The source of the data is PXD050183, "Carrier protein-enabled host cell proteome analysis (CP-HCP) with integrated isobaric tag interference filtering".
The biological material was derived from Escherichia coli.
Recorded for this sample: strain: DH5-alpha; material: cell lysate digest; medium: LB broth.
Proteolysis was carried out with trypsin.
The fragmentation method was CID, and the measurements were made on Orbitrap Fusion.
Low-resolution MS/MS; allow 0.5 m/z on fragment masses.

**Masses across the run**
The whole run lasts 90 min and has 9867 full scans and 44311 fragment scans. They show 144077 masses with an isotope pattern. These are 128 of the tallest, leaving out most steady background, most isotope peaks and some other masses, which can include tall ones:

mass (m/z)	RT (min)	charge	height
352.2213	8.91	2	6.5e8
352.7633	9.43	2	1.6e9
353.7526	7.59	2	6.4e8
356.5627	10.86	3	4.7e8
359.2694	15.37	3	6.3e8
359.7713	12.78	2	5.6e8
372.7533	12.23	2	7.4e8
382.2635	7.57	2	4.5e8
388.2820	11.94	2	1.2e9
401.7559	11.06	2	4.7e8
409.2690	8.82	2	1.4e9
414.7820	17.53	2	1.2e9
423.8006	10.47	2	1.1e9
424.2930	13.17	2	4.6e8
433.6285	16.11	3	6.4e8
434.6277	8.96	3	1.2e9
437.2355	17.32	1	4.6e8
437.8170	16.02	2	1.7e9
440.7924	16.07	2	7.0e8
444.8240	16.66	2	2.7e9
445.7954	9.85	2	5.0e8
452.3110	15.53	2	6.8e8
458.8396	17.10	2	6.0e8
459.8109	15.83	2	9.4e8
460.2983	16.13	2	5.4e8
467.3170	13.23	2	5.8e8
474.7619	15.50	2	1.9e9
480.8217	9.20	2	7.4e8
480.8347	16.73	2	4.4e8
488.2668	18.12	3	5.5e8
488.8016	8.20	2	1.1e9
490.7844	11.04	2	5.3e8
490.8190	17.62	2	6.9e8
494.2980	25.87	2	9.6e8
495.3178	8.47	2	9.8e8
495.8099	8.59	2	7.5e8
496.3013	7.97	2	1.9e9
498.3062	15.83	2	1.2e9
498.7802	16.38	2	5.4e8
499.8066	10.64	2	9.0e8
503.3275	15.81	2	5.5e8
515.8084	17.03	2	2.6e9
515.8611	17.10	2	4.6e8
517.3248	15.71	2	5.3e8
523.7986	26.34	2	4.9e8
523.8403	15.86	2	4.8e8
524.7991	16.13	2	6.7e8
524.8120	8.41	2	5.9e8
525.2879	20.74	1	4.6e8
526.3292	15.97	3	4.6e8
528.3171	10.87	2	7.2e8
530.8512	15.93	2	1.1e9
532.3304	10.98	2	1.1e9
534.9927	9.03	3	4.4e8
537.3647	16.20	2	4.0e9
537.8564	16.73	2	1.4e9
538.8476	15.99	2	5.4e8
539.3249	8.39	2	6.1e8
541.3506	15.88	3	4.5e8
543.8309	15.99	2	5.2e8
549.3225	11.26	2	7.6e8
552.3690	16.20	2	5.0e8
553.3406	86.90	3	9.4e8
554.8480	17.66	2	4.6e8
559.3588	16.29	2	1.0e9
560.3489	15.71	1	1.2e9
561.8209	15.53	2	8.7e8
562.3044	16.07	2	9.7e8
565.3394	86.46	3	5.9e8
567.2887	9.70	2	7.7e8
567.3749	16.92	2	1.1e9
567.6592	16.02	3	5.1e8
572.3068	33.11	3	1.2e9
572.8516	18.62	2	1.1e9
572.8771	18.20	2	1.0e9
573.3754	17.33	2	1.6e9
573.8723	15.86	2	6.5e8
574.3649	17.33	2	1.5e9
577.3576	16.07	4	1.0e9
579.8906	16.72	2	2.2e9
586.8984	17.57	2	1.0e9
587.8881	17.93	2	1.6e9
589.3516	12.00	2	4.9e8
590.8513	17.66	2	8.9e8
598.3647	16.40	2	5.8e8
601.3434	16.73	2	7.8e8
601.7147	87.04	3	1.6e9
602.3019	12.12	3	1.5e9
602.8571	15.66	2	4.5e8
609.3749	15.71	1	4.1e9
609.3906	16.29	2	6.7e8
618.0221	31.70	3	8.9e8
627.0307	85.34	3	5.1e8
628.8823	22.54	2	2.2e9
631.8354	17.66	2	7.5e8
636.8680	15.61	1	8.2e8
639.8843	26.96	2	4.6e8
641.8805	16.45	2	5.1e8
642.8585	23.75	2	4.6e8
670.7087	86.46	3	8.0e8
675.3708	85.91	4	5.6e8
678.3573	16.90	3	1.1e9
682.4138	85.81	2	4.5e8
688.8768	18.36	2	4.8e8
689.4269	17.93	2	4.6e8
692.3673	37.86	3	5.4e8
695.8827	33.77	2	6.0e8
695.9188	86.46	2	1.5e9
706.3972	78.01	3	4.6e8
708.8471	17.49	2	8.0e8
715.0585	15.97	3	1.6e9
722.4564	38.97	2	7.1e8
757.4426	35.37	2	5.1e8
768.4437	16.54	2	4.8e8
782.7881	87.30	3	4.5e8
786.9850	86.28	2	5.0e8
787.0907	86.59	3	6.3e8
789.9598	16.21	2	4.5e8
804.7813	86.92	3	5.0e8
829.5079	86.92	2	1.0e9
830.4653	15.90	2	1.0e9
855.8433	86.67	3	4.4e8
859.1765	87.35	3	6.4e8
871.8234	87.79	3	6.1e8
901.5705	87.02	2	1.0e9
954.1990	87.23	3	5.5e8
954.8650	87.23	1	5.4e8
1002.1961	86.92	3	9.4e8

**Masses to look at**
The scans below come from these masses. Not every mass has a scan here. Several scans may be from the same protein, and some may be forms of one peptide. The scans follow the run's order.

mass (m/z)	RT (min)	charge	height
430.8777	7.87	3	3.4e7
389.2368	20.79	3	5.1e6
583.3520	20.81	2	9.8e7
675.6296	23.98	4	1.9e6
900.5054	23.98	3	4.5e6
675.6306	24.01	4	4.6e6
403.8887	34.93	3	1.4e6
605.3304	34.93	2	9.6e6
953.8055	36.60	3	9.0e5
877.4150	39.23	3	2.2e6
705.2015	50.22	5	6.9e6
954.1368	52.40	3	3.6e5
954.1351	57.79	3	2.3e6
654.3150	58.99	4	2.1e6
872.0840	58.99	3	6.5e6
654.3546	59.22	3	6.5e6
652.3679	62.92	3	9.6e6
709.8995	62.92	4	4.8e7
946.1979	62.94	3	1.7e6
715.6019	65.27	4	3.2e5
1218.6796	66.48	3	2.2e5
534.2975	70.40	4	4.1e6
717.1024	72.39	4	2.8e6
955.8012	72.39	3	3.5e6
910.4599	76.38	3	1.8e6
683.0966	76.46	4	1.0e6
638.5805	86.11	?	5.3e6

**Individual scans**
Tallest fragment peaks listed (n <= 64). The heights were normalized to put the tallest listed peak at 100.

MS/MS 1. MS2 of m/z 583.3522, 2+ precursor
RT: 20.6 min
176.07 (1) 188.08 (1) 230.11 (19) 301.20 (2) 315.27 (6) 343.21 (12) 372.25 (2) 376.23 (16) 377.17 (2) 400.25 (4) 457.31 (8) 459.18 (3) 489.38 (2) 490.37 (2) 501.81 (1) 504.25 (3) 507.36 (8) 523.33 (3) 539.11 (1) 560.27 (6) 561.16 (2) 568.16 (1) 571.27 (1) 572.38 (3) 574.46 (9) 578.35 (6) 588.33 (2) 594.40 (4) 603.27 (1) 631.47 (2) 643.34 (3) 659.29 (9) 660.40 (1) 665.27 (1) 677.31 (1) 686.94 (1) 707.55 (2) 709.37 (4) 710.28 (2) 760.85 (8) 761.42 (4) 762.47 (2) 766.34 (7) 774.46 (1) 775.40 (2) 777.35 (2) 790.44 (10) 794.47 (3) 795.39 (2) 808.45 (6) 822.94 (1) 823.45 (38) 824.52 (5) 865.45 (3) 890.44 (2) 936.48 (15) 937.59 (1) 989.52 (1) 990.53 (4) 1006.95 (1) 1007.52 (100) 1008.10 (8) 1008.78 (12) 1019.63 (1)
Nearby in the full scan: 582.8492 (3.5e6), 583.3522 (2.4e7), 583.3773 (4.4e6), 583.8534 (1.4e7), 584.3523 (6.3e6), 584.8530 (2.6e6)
Peak identities: [(315.27, "a1"), (343.21, "b1"), (372.25, "a2"), (376.23, "y1"), (377.17, "y1 isotope"), (400.25, "b2"), (457.31, "b3"), (489.38, "y2-H2O"), (507.36, "y2"), (574.46, "precursor-H2O++"), (578.35, "y3"), (588.33, "b4"), (659.29, "b5"), (660.40, "b5 isotope"), (709.37, "y4"), (710.28, "y4 isotope"), (766.34, "y5"), (790.44, "b6"), (823.45, "y6"), (824.52, "y6 isotope")]
Peptide: (tmt)-LGGMAMK(tmt)
Confidence: 0.99

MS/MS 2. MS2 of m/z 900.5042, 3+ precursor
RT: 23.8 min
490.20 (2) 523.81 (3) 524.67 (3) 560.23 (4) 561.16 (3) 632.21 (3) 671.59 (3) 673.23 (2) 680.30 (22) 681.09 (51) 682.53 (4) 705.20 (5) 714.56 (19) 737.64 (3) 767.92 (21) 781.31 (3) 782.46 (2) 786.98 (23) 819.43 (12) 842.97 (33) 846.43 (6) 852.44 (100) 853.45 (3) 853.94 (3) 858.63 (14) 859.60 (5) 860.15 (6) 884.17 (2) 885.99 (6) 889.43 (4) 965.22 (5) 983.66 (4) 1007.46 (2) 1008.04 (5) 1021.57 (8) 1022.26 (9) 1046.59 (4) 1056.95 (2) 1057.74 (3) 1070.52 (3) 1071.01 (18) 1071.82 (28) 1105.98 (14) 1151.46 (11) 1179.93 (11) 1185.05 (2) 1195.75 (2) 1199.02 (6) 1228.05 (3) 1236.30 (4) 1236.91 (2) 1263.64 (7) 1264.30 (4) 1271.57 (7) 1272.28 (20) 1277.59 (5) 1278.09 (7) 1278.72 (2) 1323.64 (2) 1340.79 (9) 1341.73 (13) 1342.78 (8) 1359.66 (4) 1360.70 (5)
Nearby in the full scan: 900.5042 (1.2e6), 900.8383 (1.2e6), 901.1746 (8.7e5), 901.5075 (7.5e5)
Peak identities: [(490.20, "b2"), (560.23, "y5"), (632.21, "b4"), (680.30, "b9++"), (983.66, "y9"), (1021.57, "b13++"), (1046.59, "b6"), (1071.01, "b14++"), (1105.98, "y17++"), (1340.79, "y10"), (1341.73, "b9-H2O"), (1342.78, "b9-H2O isotope"), (1359.66, "b9")]
Peptide: (tmt)-MEAAGK(tmt)PTDK(tmt)PNLVC(cam)GPVQ
Confidence: 0.99

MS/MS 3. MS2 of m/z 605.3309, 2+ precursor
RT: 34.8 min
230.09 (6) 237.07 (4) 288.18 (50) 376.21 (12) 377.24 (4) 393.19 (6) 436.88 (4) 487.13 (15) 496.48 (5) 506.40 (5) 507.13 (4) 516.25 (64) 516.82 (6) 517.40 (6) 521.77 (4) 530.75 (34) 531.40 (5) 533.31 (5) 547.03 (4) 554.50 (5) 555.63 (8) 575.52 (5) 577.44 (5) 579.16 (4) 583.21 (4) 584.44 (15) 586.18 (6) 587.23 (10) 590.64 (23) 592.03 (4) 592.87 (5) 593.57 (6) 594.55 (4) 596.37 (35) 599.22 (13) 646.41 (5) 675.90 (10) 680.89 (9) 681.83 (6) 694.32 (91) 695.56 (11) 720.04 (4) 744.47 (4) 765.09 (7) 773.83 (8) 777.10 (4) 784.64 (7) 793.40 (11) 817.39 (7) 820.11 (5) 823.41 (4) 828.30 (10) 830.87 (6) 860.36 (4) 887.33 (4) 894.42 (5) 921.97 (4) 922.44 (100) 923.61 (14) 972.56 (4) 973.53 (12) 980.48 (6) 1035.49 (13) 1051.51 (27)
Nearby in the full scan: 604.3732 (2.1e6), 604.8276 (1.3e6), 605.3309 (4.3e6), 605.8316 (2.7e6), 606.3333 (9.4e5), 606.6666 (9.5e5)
Peak identities: [(288.18, "y2"), (393.19, "b1"), (516.25, "y4"), (596.37, "precursor-H2O++"), (694.32, "b3"), (793.40, "b4"), (817.39, "y6"), (894.42, "a5"), (922.44, "b5"), (923.61, "b5 isotope"), (1035.49, "b6")]
Peptide: (tmt)-YWDVELR
Confidence: 0.95

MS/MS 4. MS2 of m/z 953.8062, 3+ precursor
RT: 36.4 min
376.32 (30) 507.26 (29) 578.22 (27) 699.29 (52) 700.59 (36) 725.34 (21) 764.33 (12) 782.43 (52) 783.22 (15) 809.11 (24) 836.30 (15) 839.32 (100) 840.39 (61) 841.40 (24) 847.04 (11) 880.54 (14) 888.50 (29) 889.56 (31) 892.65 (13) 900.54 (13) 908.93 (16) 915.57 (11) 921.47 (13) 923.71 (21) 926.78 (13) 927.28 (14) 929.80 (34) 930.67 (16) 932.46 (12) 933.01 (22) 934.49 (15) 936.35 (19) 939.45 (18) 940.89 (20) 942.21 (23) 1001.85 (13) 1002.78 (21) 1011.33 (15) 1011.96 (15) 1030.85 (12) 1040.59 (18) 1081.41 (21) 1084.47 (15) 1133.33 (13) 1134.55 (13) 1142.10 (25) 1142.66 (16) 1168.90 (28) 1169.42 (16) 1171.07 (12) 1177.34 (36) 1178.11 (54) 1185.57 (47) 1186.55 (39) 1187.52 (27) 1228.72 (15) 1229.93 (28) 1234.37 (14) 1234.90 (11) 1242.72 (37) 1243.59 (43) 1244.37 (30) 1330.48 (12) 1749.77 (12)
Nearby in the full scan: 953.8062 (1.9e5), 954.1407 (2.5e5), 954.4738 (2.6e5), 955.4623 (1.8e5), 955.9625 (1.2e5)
Relative to scan 1, the neutral mass is about 1693.71 Da heavier. The peaks in common include that scan's y1, y2 and y3.
Peak identities: [(376.32, "y1"), (507.26, "y2"), (578.22, "y3"), (699.29, "b5"), (725.34, "y4"), (764.33, "y5-H2O or b14-H2O++"), (782.43, "y5"), (809.11, "b15++"), (839.32, "y6"), (840.39, "y6 isotope"), (934.49, "y7-H2O"), (1001.85, "y17++ or b18-H2O++"), (1011.33, "b18++"), (1081.41, "y19++"), (1177.34, "b22++"), (1185.57, "b10"), (1186.55, "b10 isotope"), (1229.93, "y22++"), (1242.72, "b23++ or b11"), (1243.59, "y9")]
Peptide: (tmt)-NGQAVGTNTIGSSEAC(cam)MLGGM(ox)AMK(tmt)
Confidence: 0.95

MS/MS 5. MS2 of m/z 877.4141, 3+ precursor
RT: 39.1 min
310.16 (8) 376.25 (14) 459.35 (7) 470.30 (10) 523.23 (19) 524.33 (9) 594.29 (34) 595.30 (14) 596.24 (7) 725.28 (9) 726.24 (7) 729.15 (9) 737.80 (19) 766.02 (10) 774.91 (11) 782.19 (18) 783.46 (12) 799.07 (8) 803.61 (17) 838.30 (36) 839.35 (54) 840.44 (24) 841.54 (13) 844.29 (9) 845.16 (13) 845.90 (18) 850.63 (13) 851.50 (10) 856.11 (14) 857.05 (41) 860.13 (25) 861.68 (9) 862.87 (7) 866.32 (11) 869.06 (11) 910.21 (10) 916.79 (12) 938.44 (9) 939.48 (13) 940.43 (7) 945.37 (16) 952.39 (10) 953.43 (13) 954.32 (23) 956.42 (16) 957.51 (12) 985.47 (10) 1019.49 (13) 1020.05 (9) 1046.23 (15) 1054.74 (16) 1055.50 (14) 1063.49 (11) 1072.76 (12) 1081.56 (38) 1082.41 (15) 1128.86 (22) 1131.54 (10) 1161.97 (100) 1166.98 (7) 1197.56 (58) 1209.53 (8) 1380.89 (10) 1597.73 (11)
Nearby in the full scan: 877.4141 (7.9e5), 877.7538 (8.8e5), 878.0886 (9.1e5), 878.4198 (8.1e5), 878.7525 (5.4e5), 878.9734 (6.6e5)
Compared with scan 4, the neutral mass is about 229.18 Da lighter. Recurring here: that scan's y1, y4 and y6. Moved by the same mass: scan 4's b5 to 470.30, b10 to 956.42.
Peak identities: [(376.25, "y1"), (470.30, "b5"), (523.23, "y2"), (594.29, "y3"), (595.30, "y3 isotope"), (725.28, "y4"), (766.02, "y12++"), (838.30, "y14++"), (839.35, "y6"), (840.44, "y6 isotope"), (938.44, "b10-H2O"), (939.48, "b10-NH3"), (940.43, "b10-NH3 isotope"), (945.37, "y16++"), (952.39, "y7"), (953.43, "b20++"), (956.42, "b10"), (957.51, "b10 isotope"), (985.47, "a11"), (1054.74, "b22++")]
Peptide: NGQAVGTNTIGSSEAC(cam)MLGGMAM(ox)K(tmt)
Confidence: 0.90

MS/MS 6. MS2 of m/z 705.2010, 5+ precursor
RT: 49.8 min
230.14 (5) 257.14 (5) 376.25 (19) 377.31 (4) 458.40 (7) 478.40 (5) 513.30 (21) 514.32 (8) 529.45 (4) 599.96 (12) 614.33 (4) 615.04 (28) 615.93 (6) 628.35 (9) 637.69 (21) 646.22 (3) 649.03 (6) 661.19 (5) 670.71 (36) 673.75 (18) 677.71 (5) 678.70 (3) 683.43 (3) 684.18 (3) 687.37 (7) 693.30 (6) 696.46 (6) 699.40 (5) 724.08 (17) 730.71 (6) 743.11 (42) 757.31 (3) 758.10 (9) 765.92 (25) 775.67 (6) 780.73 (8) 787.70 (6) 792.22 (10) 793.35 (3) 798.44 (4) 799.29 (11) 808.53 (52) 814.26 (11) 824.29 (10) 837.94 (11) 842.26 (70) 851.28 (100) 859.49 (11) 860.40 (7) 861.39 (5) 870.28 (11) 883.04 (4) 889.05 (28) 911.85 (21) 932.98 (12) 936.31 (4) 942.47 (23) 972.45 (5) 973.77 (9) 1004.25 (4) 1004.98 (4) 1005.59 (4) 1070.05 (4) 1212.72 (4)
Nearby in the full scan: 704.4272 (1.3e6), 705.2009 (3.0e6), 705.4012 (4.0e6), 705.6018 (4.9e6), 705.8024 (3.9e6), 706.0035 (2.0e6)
Peak identities: [(257.14, "y2++"), (376.25, "y1"), (377.31, "y1 isotope"), (458.40, "b5++"), (513.30, "y2"), (514.32, "y2 isotope"), (599.96, "b11+++"), (615.04, "b8++"), (637.69, "b12+++"), (649.03, "y8++"), (670.71, "b13+++"), (699.40, "y3"), (724.08, "b14+++"), (743.11, "b15+++"), (808.53, "b17+++"), (842.26, "b10++"), (851.28, "b18+++"), (859.49, "y4"), (860.40, "y4 isotope"), (972.45, "y5")]
Peptide: (tmt)-EAAGK(tmt)PTDK(tmt)PNLVC(cam)GPVQIC(cam)WHK(tmt)
Confidence: 0.99

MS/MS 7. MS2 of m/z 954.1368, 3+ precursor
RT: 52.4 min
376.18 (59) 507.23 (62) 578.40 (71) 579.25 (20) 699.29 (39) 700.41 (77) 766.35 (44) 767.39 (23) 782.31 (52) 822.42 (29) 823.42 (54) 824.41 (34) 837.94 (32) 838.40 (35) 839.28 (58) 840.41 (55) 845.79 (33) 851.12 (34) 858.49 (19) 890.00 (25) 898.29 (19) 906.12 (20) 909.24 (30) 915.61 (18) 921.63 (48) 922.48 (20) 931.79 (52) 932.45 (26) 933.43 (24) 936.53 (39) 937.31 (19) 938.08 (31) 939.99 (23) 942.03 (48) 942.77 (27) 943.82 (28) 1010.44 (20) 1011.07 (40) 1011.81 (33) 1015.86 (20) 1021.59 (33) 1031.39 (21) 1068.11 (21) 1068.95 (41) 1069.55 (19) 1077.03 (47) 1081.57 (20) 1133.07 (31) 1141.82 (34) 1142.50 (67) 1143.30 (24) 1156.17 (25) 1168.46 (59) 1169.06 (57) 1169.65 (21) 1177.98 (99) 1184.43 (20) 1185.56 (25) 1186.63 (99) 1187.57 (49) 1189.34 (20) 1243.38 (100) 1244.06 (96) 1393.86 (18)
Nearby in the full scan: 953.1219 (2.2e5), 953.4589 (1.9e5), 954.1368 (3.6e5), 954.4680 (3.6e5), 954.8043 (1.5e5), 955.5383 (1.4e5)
Compared with scan 4, the neutral mass is about 0.99 Da heavier. The peaks in common include that scan's b18++, y1, y2, y3, y5 and y6.
Peak identities: [(376.18, "y1"), (507.23, "y2"), (578.40, "y3"), (579.25, "y3 isotope"), (700.41, "b5 or b13-H2O++"), (766.35, "y12++"), (782.31, "y5"), (822.42, "y6-NH3"), (837.94, "y14++"), (839.28, "y6"), (858.49, "b7"), (1011.81, "b18++"), (1068.95, "b20++"), (1133.07, "b21-H2O++"), (1142.50, "b21++"), (1168.46, "b22-H2O++ or b10-H2O"), (1177.98, "b22++"), (1186.63, "b10"), (1187.57, "b10 isotope")]
Peptide: (tmt)-N(deam)GQAVGTNTIGSSEAC(cam)MLGGM(ox)AMK(tmt)
Confidence: 0.55
Lower-ranked matches: (tmt)-NGQ(deam)AVGTNTIGSSEAC(cam)M(ox)LGGMAMK(tmt) [0.20]; (tmt)-NGQAVGTNTIGSSEAC(cam)MLGGM(ox)AMK(tmt) selected as M+1 [0.10]

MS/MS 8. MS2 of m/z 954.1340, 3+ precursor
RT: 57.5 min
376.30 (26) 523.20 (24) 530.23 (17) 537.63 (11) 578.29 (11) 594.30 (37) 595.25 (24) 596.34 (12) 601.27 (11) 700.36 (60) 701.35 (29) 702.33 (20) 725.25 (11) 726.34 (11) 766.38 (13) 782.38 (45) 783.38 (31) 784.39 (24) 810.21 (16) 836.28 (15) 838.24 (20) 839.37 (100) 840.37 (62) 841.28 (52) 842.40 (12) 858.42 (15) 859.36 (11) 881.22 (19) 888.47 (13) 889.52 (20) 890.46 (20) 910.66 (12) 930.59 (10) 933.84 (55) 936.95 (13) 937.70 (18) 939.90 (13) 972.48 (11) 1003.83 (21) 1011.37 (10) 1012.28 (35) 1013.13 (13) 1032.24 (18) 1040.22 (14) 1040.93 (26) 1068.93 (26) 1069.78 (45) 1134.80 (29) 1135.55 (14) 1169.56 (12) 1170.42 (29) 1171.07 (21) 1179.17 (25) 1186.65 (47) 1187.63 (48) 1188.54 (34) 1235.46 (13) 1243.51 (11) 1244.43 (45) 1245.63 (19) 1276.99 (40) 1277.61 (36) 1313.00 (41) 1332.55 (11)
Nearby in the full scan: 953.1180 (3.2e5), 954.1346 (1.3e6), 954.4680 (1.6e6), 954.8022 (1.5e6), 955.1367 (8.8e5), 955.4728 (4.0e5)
Compared with scan 4, this peptide measures about 0.98 Da heavier. The peaks in common include that scan's b18++, y1, y4, y5 and y6.
Peak identities: [(376.30, "y1"), (523.20, "y2"), (530.23, "b3"), (594.30, "y3"), (601.27, "b4"), (700.36, "b5"), (701.35, "b5 isotope"), (725.25, "y4"), (782.38, "y5"), (839.37, "y6"), (840.37, "y6 isotope"), (858.42, "b7"), (889.52, "b16++"), (972.48, "b8"), (1011.37, "b18++"), (1040.22, "b19++"), (1068.93, "b20++"), (1169.56, "b22++ or b10-NH3"), (1186.65, "b10"), (1243.51, "y9 or b23++")]
Peptide: (tmt)-N(deam)GQAVGTNTIGSSEAC(cam)MLGGMAM(ox)K(tmt)
Confidence: 0.85
Lower-ranked matches: (tmt)-NGQ(deam)AVGTNTIGSSEAC(cam)MLGGMAM(ox)K(tmt) [0.10]
Localization is not certain.

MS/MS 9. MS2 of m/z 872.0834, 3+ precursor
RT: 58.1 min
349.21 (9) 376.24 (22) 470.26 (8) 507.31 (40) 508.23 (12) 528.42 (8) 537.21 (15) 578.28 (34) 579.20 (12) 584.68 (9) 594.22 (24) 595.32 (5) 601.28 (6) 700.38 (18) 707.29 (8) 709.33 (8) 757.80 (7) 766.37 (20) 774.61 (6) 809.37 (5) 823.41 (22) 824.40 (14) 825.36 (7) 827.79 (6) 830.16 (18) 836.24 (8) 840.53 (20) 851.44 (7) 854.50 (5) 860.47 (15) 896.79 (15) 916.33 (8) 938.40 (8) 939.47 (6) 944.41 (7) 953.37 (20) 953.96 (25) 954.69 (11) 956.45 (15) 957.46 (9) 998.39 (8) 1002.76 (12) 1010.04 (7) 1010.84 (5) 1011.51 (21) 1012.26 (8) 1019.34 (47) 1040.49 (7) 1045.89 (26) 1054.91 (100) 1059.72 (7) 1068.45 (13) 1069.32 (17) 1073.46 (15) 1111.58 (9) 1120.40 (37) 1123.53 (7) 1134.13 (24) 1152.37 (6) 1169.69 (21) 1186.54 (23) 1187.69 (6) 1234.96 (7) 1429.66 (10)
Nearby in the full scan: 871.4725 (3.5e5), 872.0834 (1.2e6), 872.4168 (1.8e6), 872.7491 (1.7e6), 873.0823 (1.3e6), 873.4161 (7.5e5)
Relative to scan 5, this peptide measures about 15.99 Da lighter. Shared peaks include scan 5's b5, b10, b20++, b22++ and y1. Shifted by that mass, divided by the ion's charge: scan 5's y2 to 507.31, y3 to 578.28, y4 to 709.33, y6 to 823.41, y12++ to 757.80.
Peak identities: [(376.24, "y1"), (470.26, "b5"), (507.31, "y2"), (508.23, "y2 isotope"), (578.28, "y3"), (579.20, "y3 isotope"), (594.22, "b13++"), (709.33, "y4"), (757.80, "y12++"), (766.37, "y5"), (774.61, "b16++"), (823.41, "y6"), (824.40, "y6 isotope"), (830.16, "y14++"), (896.79, "b18++"), (938.40, "b10-H2O"), (944.41, "b20-H2O++"), (953.37, "b20++"), (956.45, "b10"), (957.46, "b10 isotope"), (1010.04, "b21-H2O++"), (1019.34, "b21++"), (1054.91, "b22++"), (1073.46, "y19++"), (1120.40, "b23++")]
Peptide: NGQAVGTNTIGSSEAC(cam)MLGGMAMK(tmt)
Confidence: 0.90

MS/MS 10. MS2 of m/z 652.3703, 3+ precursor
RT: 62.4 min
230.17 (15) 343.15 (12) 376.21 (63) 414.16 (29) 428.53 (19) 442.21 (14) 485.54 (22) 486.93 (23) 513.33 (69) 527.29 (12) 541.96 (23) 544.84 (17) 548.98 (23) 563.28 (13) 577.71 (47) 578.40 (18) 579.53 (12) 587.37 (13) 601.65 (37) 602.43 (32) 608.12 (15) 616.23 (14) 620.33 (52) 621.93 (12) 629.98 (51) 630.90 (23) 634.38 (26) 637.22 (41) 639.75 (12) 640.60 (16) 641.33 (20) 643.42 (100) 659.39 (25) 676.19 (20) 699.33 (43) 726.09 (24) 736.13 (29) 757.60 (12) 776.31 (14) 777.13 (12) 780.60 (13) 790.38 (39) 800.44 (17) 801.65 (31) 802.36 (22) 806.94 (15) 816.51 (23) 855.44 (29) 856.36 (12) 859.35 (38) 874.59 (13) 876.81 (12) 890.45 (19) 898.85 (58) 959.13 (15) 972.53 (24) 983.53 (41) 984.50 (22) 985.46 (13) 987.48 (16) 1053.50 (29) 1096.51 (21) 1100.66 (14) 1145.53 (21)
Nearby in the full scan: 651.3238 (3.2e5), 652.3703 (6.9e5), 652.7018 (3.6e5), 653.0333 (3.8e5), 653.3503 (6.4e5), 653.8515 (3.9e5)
Compared with scan 6, this peptide measures about 1566.88 Da lighter. Shared peaks include scan 6's y1, y2, y3, y4 and y5.
Peak identities: [(343.15, "b1"), (376.21, "y1"), (428.53, "b6++"), (442.21, "b2"), (486.93, "y5++"), (513.33, "y2"), (548.98, "b8++"), (641.33, "b4-H2O"), (659.39, "b4"), (699.33, "y3"), (757.60, "y10++"), (790.38, "b11++"), (806.94, "y11++"), (855.44, "b6"), (856.36, "b6 isotope"), (859.35, "y4"), (972.53, "y5"), (983.53, "b7"), (984.50, "b7 isotope"), (1100.66, "y6")]
Peptide: (tmt)-LVC(cam)GPVQIC(cam)WHK(tmt)
Confidence: 0.99

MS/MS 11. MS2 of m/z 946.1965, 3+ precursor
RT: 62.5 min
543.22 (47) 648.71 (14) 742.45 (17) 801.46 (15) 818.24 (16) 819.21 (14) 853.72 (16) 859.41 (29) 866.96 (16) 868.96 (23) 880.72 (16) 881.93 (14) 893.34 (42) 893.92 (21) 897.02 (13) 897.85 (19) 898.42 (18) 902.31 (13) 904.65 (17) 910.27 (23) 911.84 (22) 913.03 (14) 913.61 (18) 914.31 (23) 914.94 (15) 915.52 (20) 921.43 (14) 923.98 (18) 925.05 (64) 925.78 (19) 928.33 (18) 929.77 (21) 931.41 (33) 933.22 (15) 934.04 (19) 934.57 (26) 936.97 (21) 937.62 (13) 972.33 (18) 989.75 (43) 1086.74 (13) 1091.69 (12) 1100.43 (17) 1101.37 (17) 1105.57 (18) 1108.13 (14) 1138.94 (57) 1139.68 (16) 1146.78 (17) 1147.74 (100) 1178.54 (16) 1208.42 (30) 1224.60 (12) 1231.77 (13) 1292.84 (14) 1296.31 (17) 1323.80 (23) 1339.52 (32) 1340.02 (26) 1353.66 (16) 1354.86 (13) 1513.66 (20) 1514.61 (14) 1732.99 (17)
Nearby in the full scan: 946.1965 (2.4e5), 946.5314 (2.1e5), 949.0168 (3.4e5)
Compared with scan 10, this peptide measures about 881.48 Da heavier. The two peak together, so the shorter may have broken off the longer in the ion source. The peaks in common include that scan's y4, y5 and y6. Moved by the same mass, divided by the ion's charge: that scan's b1 to 1224.60 (b7 here), b2 to 1323.80 (b8 here), b6++ to 868.96 (b12++ here), b8++ to 989.75 (b14++ here).
Peak identities: [(543.22, "b3"), (742.45, "b9++"), (859.41, "y4"), (868.96, "b12++"), (923.98, "b13-H2O++"), (933.22, "b13++"), (972.33, "y5"), (989.75, "b14++"), (1100.43, "y6"), (1147.74, "y15++"), (1224.60, "b7"), (1323.80, "b8"), (1353.66, "y9"), (1513.66, "y10"), (1514.61, "y10 isotope")]
Peptide: (tmt)-PTDK(tmt)PNLVC(cam)GPVQIC(cam)WHK(tmt)
Confidence: 0.99

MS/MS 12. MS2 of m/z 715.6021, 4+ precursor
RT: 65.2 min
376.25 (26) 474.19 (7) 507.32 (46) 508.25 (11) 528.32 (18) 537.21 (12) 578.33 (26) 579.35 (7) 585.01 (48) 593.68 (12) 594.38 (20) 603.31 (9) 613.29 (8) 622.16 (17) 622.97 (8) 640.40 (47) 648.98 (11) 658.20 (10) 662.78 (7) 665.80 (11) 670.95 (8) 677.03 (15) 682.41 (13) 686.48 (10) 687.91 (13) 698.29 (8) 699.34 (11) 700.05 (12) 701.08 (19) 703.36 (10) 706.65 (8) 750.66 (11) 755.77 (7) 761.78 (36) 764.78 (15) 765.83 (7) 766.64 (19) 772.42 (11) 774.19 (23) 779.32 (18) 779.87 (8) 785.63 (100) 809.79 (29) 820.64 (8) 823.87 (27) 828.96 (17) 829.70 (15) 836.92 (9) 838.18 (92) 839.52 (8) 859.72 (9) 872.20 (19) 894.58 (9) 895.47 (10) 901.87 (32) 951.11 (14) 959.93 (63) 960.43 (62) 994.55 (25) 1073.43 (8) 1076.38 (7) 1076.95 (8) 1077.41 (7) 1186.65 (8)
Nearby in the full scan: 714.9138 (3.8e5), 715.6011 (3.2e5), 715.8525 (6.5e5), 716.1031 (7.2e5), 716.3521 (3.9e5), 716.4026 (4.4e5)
Same neutral mass as scan 4, at another charge, but 29 min later. A modification may sit on another residue here, which would move the fragments between the two sites. Shared peaks include scan 4's b5, y1, y2 and y3.
Peak identities: [(376.25, "y1"), (507.32, "y2"), (508.25, "y2 isotope"), (578.33, "y3"), (579.35, "y3 isotope"), (682.41, "b5-NH3"), (699.34, "b5"), (700.05, "b13-H2O++"), (838.18, "y14++"), (839.52, "b7-H2O"), (894.58, "y15++")]
Peptide: (tmt)-NGQAVGTNTIGSSEAC(cam)M(ox)LGGMAMK(tmt)
Confidence: 0.90
Lower-ranked matches: (tmt)-NGQAVGTNTIGSSEAC(cam)MLGGM(ox)AMK(tmt) [0.10]
Localization is not certain.

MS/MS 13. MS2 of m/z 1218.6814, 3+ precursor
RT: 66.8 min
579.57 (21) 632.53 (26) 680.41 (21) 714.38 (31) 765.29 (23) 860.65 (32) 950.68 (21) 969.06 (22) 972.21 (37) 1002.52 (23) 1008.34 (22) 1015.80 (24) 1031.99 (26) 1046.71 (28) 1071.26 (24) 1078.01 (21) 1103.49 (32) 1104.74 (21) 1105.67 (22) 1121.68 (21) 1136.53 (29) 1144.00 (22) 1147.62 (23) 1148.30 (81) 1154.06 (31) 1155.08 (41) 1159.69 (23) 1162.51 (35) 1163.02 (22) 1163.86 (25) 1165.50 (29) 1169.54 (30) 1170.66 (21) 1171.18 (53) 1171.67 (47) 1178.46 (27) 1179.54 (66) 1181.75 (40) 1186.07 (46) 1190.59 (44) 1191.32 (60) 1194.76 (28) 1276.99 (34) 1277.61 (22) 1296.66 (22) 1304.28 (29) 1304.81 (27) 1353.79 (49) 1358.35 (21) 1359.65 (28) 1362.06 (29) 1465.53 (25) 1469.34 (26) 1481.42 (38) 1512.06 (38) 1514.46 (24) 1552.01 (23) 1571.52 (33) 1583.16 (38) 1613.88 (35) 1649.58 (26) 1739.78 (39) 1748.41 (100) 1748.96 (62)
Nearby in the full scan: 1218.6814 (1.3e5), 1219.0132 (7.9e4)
Peak identities: [(680.41, "b9++"), (714.38, "b14+++"), (969.06, "y14++"), (1046.71, "b6"), (1147.62, "y15++"), (1179.54, "b16++"), (1181.75, "y7-H2O"), (1276.99, "b18++"), (1296.66, "y8"), (1304.28, "y18++"), (1353.79, "y9"), (1359.65, "b9")]
Peptide: (tmt)-MEAAGK(tmt)PTDK(tmt)PNLVC(cam)GPVQIC(cam)WHK(tmt) selected as M+1
Confidence: 0.55
Lower-ranked matches: (tmt)-MEAAGK(tmt)PTDK(tmt)PN(deam)LVC(cam)GPVQIC(cam)WHK(tmt) [0.20]
The extra dalton could be deamidation or an isotope peak.

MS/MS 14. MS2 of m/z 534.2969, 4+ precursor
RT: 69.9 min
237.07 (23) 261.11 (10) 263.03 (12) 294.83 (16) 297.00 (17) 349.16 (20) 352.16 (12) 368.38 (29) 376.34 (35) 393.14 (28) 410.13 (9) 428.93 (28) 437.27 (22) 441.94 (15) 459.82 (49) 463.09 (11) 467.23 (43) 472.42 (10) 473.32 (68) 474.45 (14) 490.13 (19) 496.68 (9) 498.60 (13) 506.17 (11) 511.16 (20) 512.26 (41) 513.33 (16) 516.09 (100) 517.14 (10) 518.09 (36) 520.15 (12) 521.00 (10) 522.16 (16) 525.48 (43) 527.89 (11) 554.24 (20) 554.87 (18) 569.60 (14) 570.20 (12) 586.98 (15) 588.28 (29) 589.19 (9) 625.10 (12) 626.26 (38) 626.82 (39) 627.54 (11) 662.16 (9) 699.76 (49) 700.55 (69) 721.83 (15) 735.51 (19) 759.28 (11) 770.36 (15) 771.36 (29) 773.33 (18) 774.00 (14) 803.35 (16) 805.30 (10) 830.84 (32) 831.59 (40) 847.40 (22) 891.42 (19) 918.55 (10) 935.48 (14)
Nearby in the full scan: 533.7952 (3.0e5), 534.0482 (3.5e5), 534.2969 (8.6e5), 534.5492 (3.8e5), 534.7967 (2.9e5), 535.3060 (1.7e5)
Peak identities: [(368.38, "y4++"), (376.34, "y1"), (428.93, "b5++"), (441.94, "y5++"), (472.42, "b2"), (473.32, "y2"), (474.45, "y2 isotope"), (588.28, "y3"), (589.19, "y3 isotope"), (626.82, "b9++"), (699.76, "b10++"), (735.51, "y4"), (773.33, "b11++"), (830.84, "b12++"), (831.59, "y12++"), (935.48, "b6-H2O")]
Peptide: (tmt)-EIPMRPGQLFM(ox)DPK(tmt) selected as M+1
Confidence: 0.98

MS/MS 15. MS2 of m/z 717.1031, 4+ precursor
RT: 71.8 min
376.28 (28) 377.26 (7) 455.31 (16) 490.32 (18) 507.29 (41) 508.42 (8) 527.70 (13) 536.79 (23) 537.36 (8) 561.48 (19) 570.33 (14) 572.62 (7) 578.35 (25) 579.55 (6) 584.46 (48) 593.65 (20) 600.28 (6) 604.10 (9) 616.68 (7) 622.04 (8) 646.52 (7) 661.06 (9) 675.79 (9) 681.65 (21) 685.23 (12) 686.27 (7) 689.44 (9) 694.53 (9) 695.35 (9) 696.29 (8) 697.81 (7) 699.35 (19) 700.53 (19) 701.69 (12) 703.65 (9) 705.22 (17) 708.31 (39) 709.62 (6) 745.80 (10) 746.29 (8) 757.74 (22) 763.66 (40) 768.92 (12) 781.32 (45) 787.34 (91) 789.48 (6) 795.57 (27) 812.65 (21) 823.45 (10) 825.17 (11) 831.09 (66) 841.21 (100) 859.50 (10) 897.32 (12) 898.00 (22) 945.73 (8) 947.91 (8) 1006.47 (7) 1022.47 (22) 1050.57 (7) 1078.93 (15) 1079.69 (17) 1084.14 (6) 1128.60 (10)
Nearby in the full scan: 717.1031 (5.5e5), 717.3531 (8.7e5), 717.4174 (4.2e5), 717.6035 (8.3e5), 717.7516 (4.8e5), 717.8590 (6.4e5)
Relative to scan 9, the neutral mass is about 251.15 Da heavier. The peaks in common include that scan's y1, y2, y3 and y6. Shifted by that mass, divided by the ion's charge: scan 9's b20++ to 1078.93.
Peak identities: [(376.28, "y1"), (377.26, "y1 isotope"), (490.32, "y2-NH3"), (507.29, "y2"), (508.42, "y2 isotope"), (578.35, "y3"), (600.28, "b4"), (699.35, "b5"), (768.92, "y12++"), (812.65, "y13++"), (823.45, "y6"), (841.21, "y14++"), (897.32, "y15++"), (947.91, "y16++"), (1078.93, "b20++"), (1084.14, "y19++")]
Peptide: (tmt)-NGQAVGTNTIGSSEAC(cam)MLGGMAMK(tmt) and a sodium ion in place of a proton (+21.982 Da), position not fixed by the fragments
Confidence: 0.90

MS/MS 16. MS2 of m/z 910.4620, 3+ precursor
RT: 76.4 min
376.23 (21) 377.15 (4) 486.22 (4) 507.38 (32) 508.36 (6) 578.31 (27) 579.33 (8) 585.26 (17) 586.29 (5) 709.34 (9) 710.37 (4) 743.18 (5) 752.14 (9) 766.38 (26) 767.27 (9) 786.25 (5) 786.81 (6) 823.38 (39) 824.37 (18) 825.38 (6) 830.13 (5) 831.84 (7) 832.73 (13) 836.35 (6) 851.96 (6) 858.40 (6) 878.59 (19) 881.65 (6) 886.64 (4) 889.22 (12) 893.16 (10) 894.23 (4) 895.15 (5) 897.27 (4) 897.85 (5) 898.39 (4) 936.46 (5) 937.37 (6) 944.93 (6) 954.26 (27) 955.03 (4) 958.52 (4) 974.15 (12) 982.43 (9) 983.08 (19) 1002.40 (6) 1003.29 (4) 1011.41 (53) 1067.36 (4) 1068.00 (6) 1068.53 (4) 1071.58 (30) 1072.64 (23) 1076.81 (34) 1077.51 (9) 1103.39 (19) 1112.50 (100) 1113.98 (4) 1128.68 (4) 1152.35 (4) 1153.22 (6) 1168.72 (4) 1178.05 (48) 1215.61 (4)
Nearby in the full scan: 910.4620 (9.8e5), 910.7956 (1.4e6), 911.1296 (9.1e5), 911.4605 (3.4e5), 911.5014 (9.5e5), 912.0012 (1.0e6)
Compared with scan 9, the neutral mass is about 115.14 Da heavier. The peaks in common include scan 9's y1, y2, y3, y4, y5 and y6. Moved by the same mass, divided by the ion's charge: that scan's b5 to 585.26 (b4 here), b10 to 1071.58 (b9 here), b16++ to 831.84 (b15++ here), b18++ to 954.26 (b17++ here), b20++ to 1011.41 (b19++ here).
Peak identities: [(376.23, "y1"), (377.15, "y1 isotope"), (486.22, "b3"), (507.38, "y2"), (508.36, "y2 isotope"), (578.31, "y3"), (579.33, "y3 isotope"), (585.26, "b4"), (586.29, "b4 isotope"), (709.34, "y4"), (710.37, "y4 isotope"), (752.14, "b14++"), (766.38, "y5"), (767.27, "y5 isotope"), (823.38, "y6"), (824.37, "y6 isotope"), (831.84, "b15++"), (936.46, "y7"), (944.93, "b17-H2O++"), (954.26, "b17++"), (958.52, "b8"), (982.43, "b18++"), (1011.41, "b19++"), (1071.58, "b9"), (1072.64, "b9 isotope"), (1076.81, "b20++"), (1112.50, "b21++"), (1128.68, "b10"), (1215.61, "b11")]
Peptide: (tmt)-GQAVGTNTIGSSEAC(cam)MLGGMAMK(tmt)
Confidence: 0.99

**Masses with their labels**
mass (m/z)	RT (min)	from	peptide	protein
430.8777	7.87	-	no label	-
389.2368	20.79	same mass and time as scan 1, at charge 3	(tmt)-LGGMAMK(tmt)	gadB (or a close relative)
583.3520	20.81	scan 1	(tmt)-LGGMAMK(tmt)	gadB (or a close relative)
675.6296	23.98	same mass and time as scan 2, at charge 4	(tmt)-MEAAGK(tmt)PTDK(tmt)PNLVC(cam)GPVQ	gadB (or a close relative)
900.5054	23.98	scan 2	(tmt)-MEAAGK(tmt)PTDK(tmt)PNLVC(cam)GPVQ	gadB (or a close relative)
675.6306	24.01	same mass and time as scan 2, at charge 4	(tmt)-MEAAGK(tmt)PTDK(tmt)PNLVC(cam)GPVQ	gadB (or a close relative)
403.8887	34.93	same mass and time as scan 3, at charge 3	(tmt)-YWDVELR	gadB (or a close relative)
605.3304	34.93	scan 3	(tmt)-YWDVELR	gadB (or a close relative)
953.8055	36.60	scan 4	(tmt)-NGQAVGTNTIGSSEAC(cam)MLGGM(ox)AMK(tmt)	gadB (or a close relative)
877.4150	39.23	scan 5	NGQAVGTNTIGSSEAC(cam)MLGGMAM(ox)K(tmt)	gadB (or a close relative)
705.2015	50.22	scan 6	(tmt)-EAAGK(tmt)PTDK(tmt)PNLVC(cam)GPVQIC(cam)WHK(tmt)	gadB (or a close relative)
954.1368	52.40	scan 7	(tmt)-N(deam)GQAVGTNTIGSSEAC(cam)MLGGM(ox)AMK(tmt) (modification uncertain)	gadB (or a close relative)
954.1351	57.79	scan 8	(tmt)-N(deam)GQAVGTNTIGSSEAC(cam)MLGGMAM(ox)K(tmt) (site uncertain)	gadB (or a close relative)
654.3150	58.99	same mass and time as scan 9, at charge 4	NGQAVGTNTIGSSEAC(cam)MLGGMAMK(tmt)	gadB (or a close relative)
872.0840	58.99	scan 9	NGQAVGTNTIGSSEAC(cam)MLGGMAMK(tmt)	gadB (or a close relative)
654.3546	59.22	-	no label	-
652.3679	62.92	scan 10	(tmt)-LVC(cam)GPVQIC(cam)WHK(tmt)	gadB (or a close relative)
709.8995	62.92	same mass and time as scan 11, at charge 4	(tmt)-PTDK(tmt)PNLVC(cam)GPVQIC(cam)WHK(tmt)	gadB (or a close relative)
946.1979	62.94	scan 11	(tmt)-PTDK(tmt)PNLVC(cam)GPVQIC(cam)WHK(tmt)	gadB (or a close relative)
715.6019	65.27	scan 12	(tmt)-NGQAVGTNTIGSSEAC(cam)M(ox)LGGMAMK(tmt) (site uncertain)	gadB (or a close relative)
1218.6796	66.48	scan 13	(tmt)-MEAAGK(tmt)PTDK(tmt)PNLVC(cam)GPVQIC(cam)WHK(tmt) selected as M+1 (uncertain)	gadB (or a close relative), if the peptide is right
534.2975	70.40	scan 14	(tmt)-EIPMRPGQLFM(ox)DPK(tmt) selected as M+1	gadB (or a close relative)
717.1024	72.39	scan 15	(tmt)-NGQAVGTNTIGSSEAC(cam)MLGGMAMK(tmt) plus a sodium ion in place of a proton (+21.982 Da), site not determined	gadB (or a close relative)
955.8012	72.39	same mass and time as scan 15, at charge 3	(tmt)-NGQAVGTNTIGSSEAC(cam)MLGGMAMK(tmt) with a sodium ion in place of a proton (+21.982 Da); the site is not settled	gadB (or a close relative)
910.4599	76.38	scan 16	(tmt)-GQAVGTNTIGSSEAC(cam)MLGGMAMK(tmt)	gadB (or a close relative)
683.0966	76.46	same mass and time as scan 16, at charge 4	(tmt)-GQAVGTNTIGSSEAC(cam)MLGGMAMK(tmt)	gadB (or a close relative)
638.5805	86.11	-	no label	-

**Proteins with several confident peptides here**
- Scans 1, 2, 3, 4, 5, 6, 7, 8, 9, 10, 11, 12, 14, 15 and 16: 9 peptides of Glutamate decarboxylase beta (gadB, P69911). These scans cover residues 115-138, 145-168 and 172-192 of its 466 residues. Each could also come from a close relative. Scan 13 may belong here too.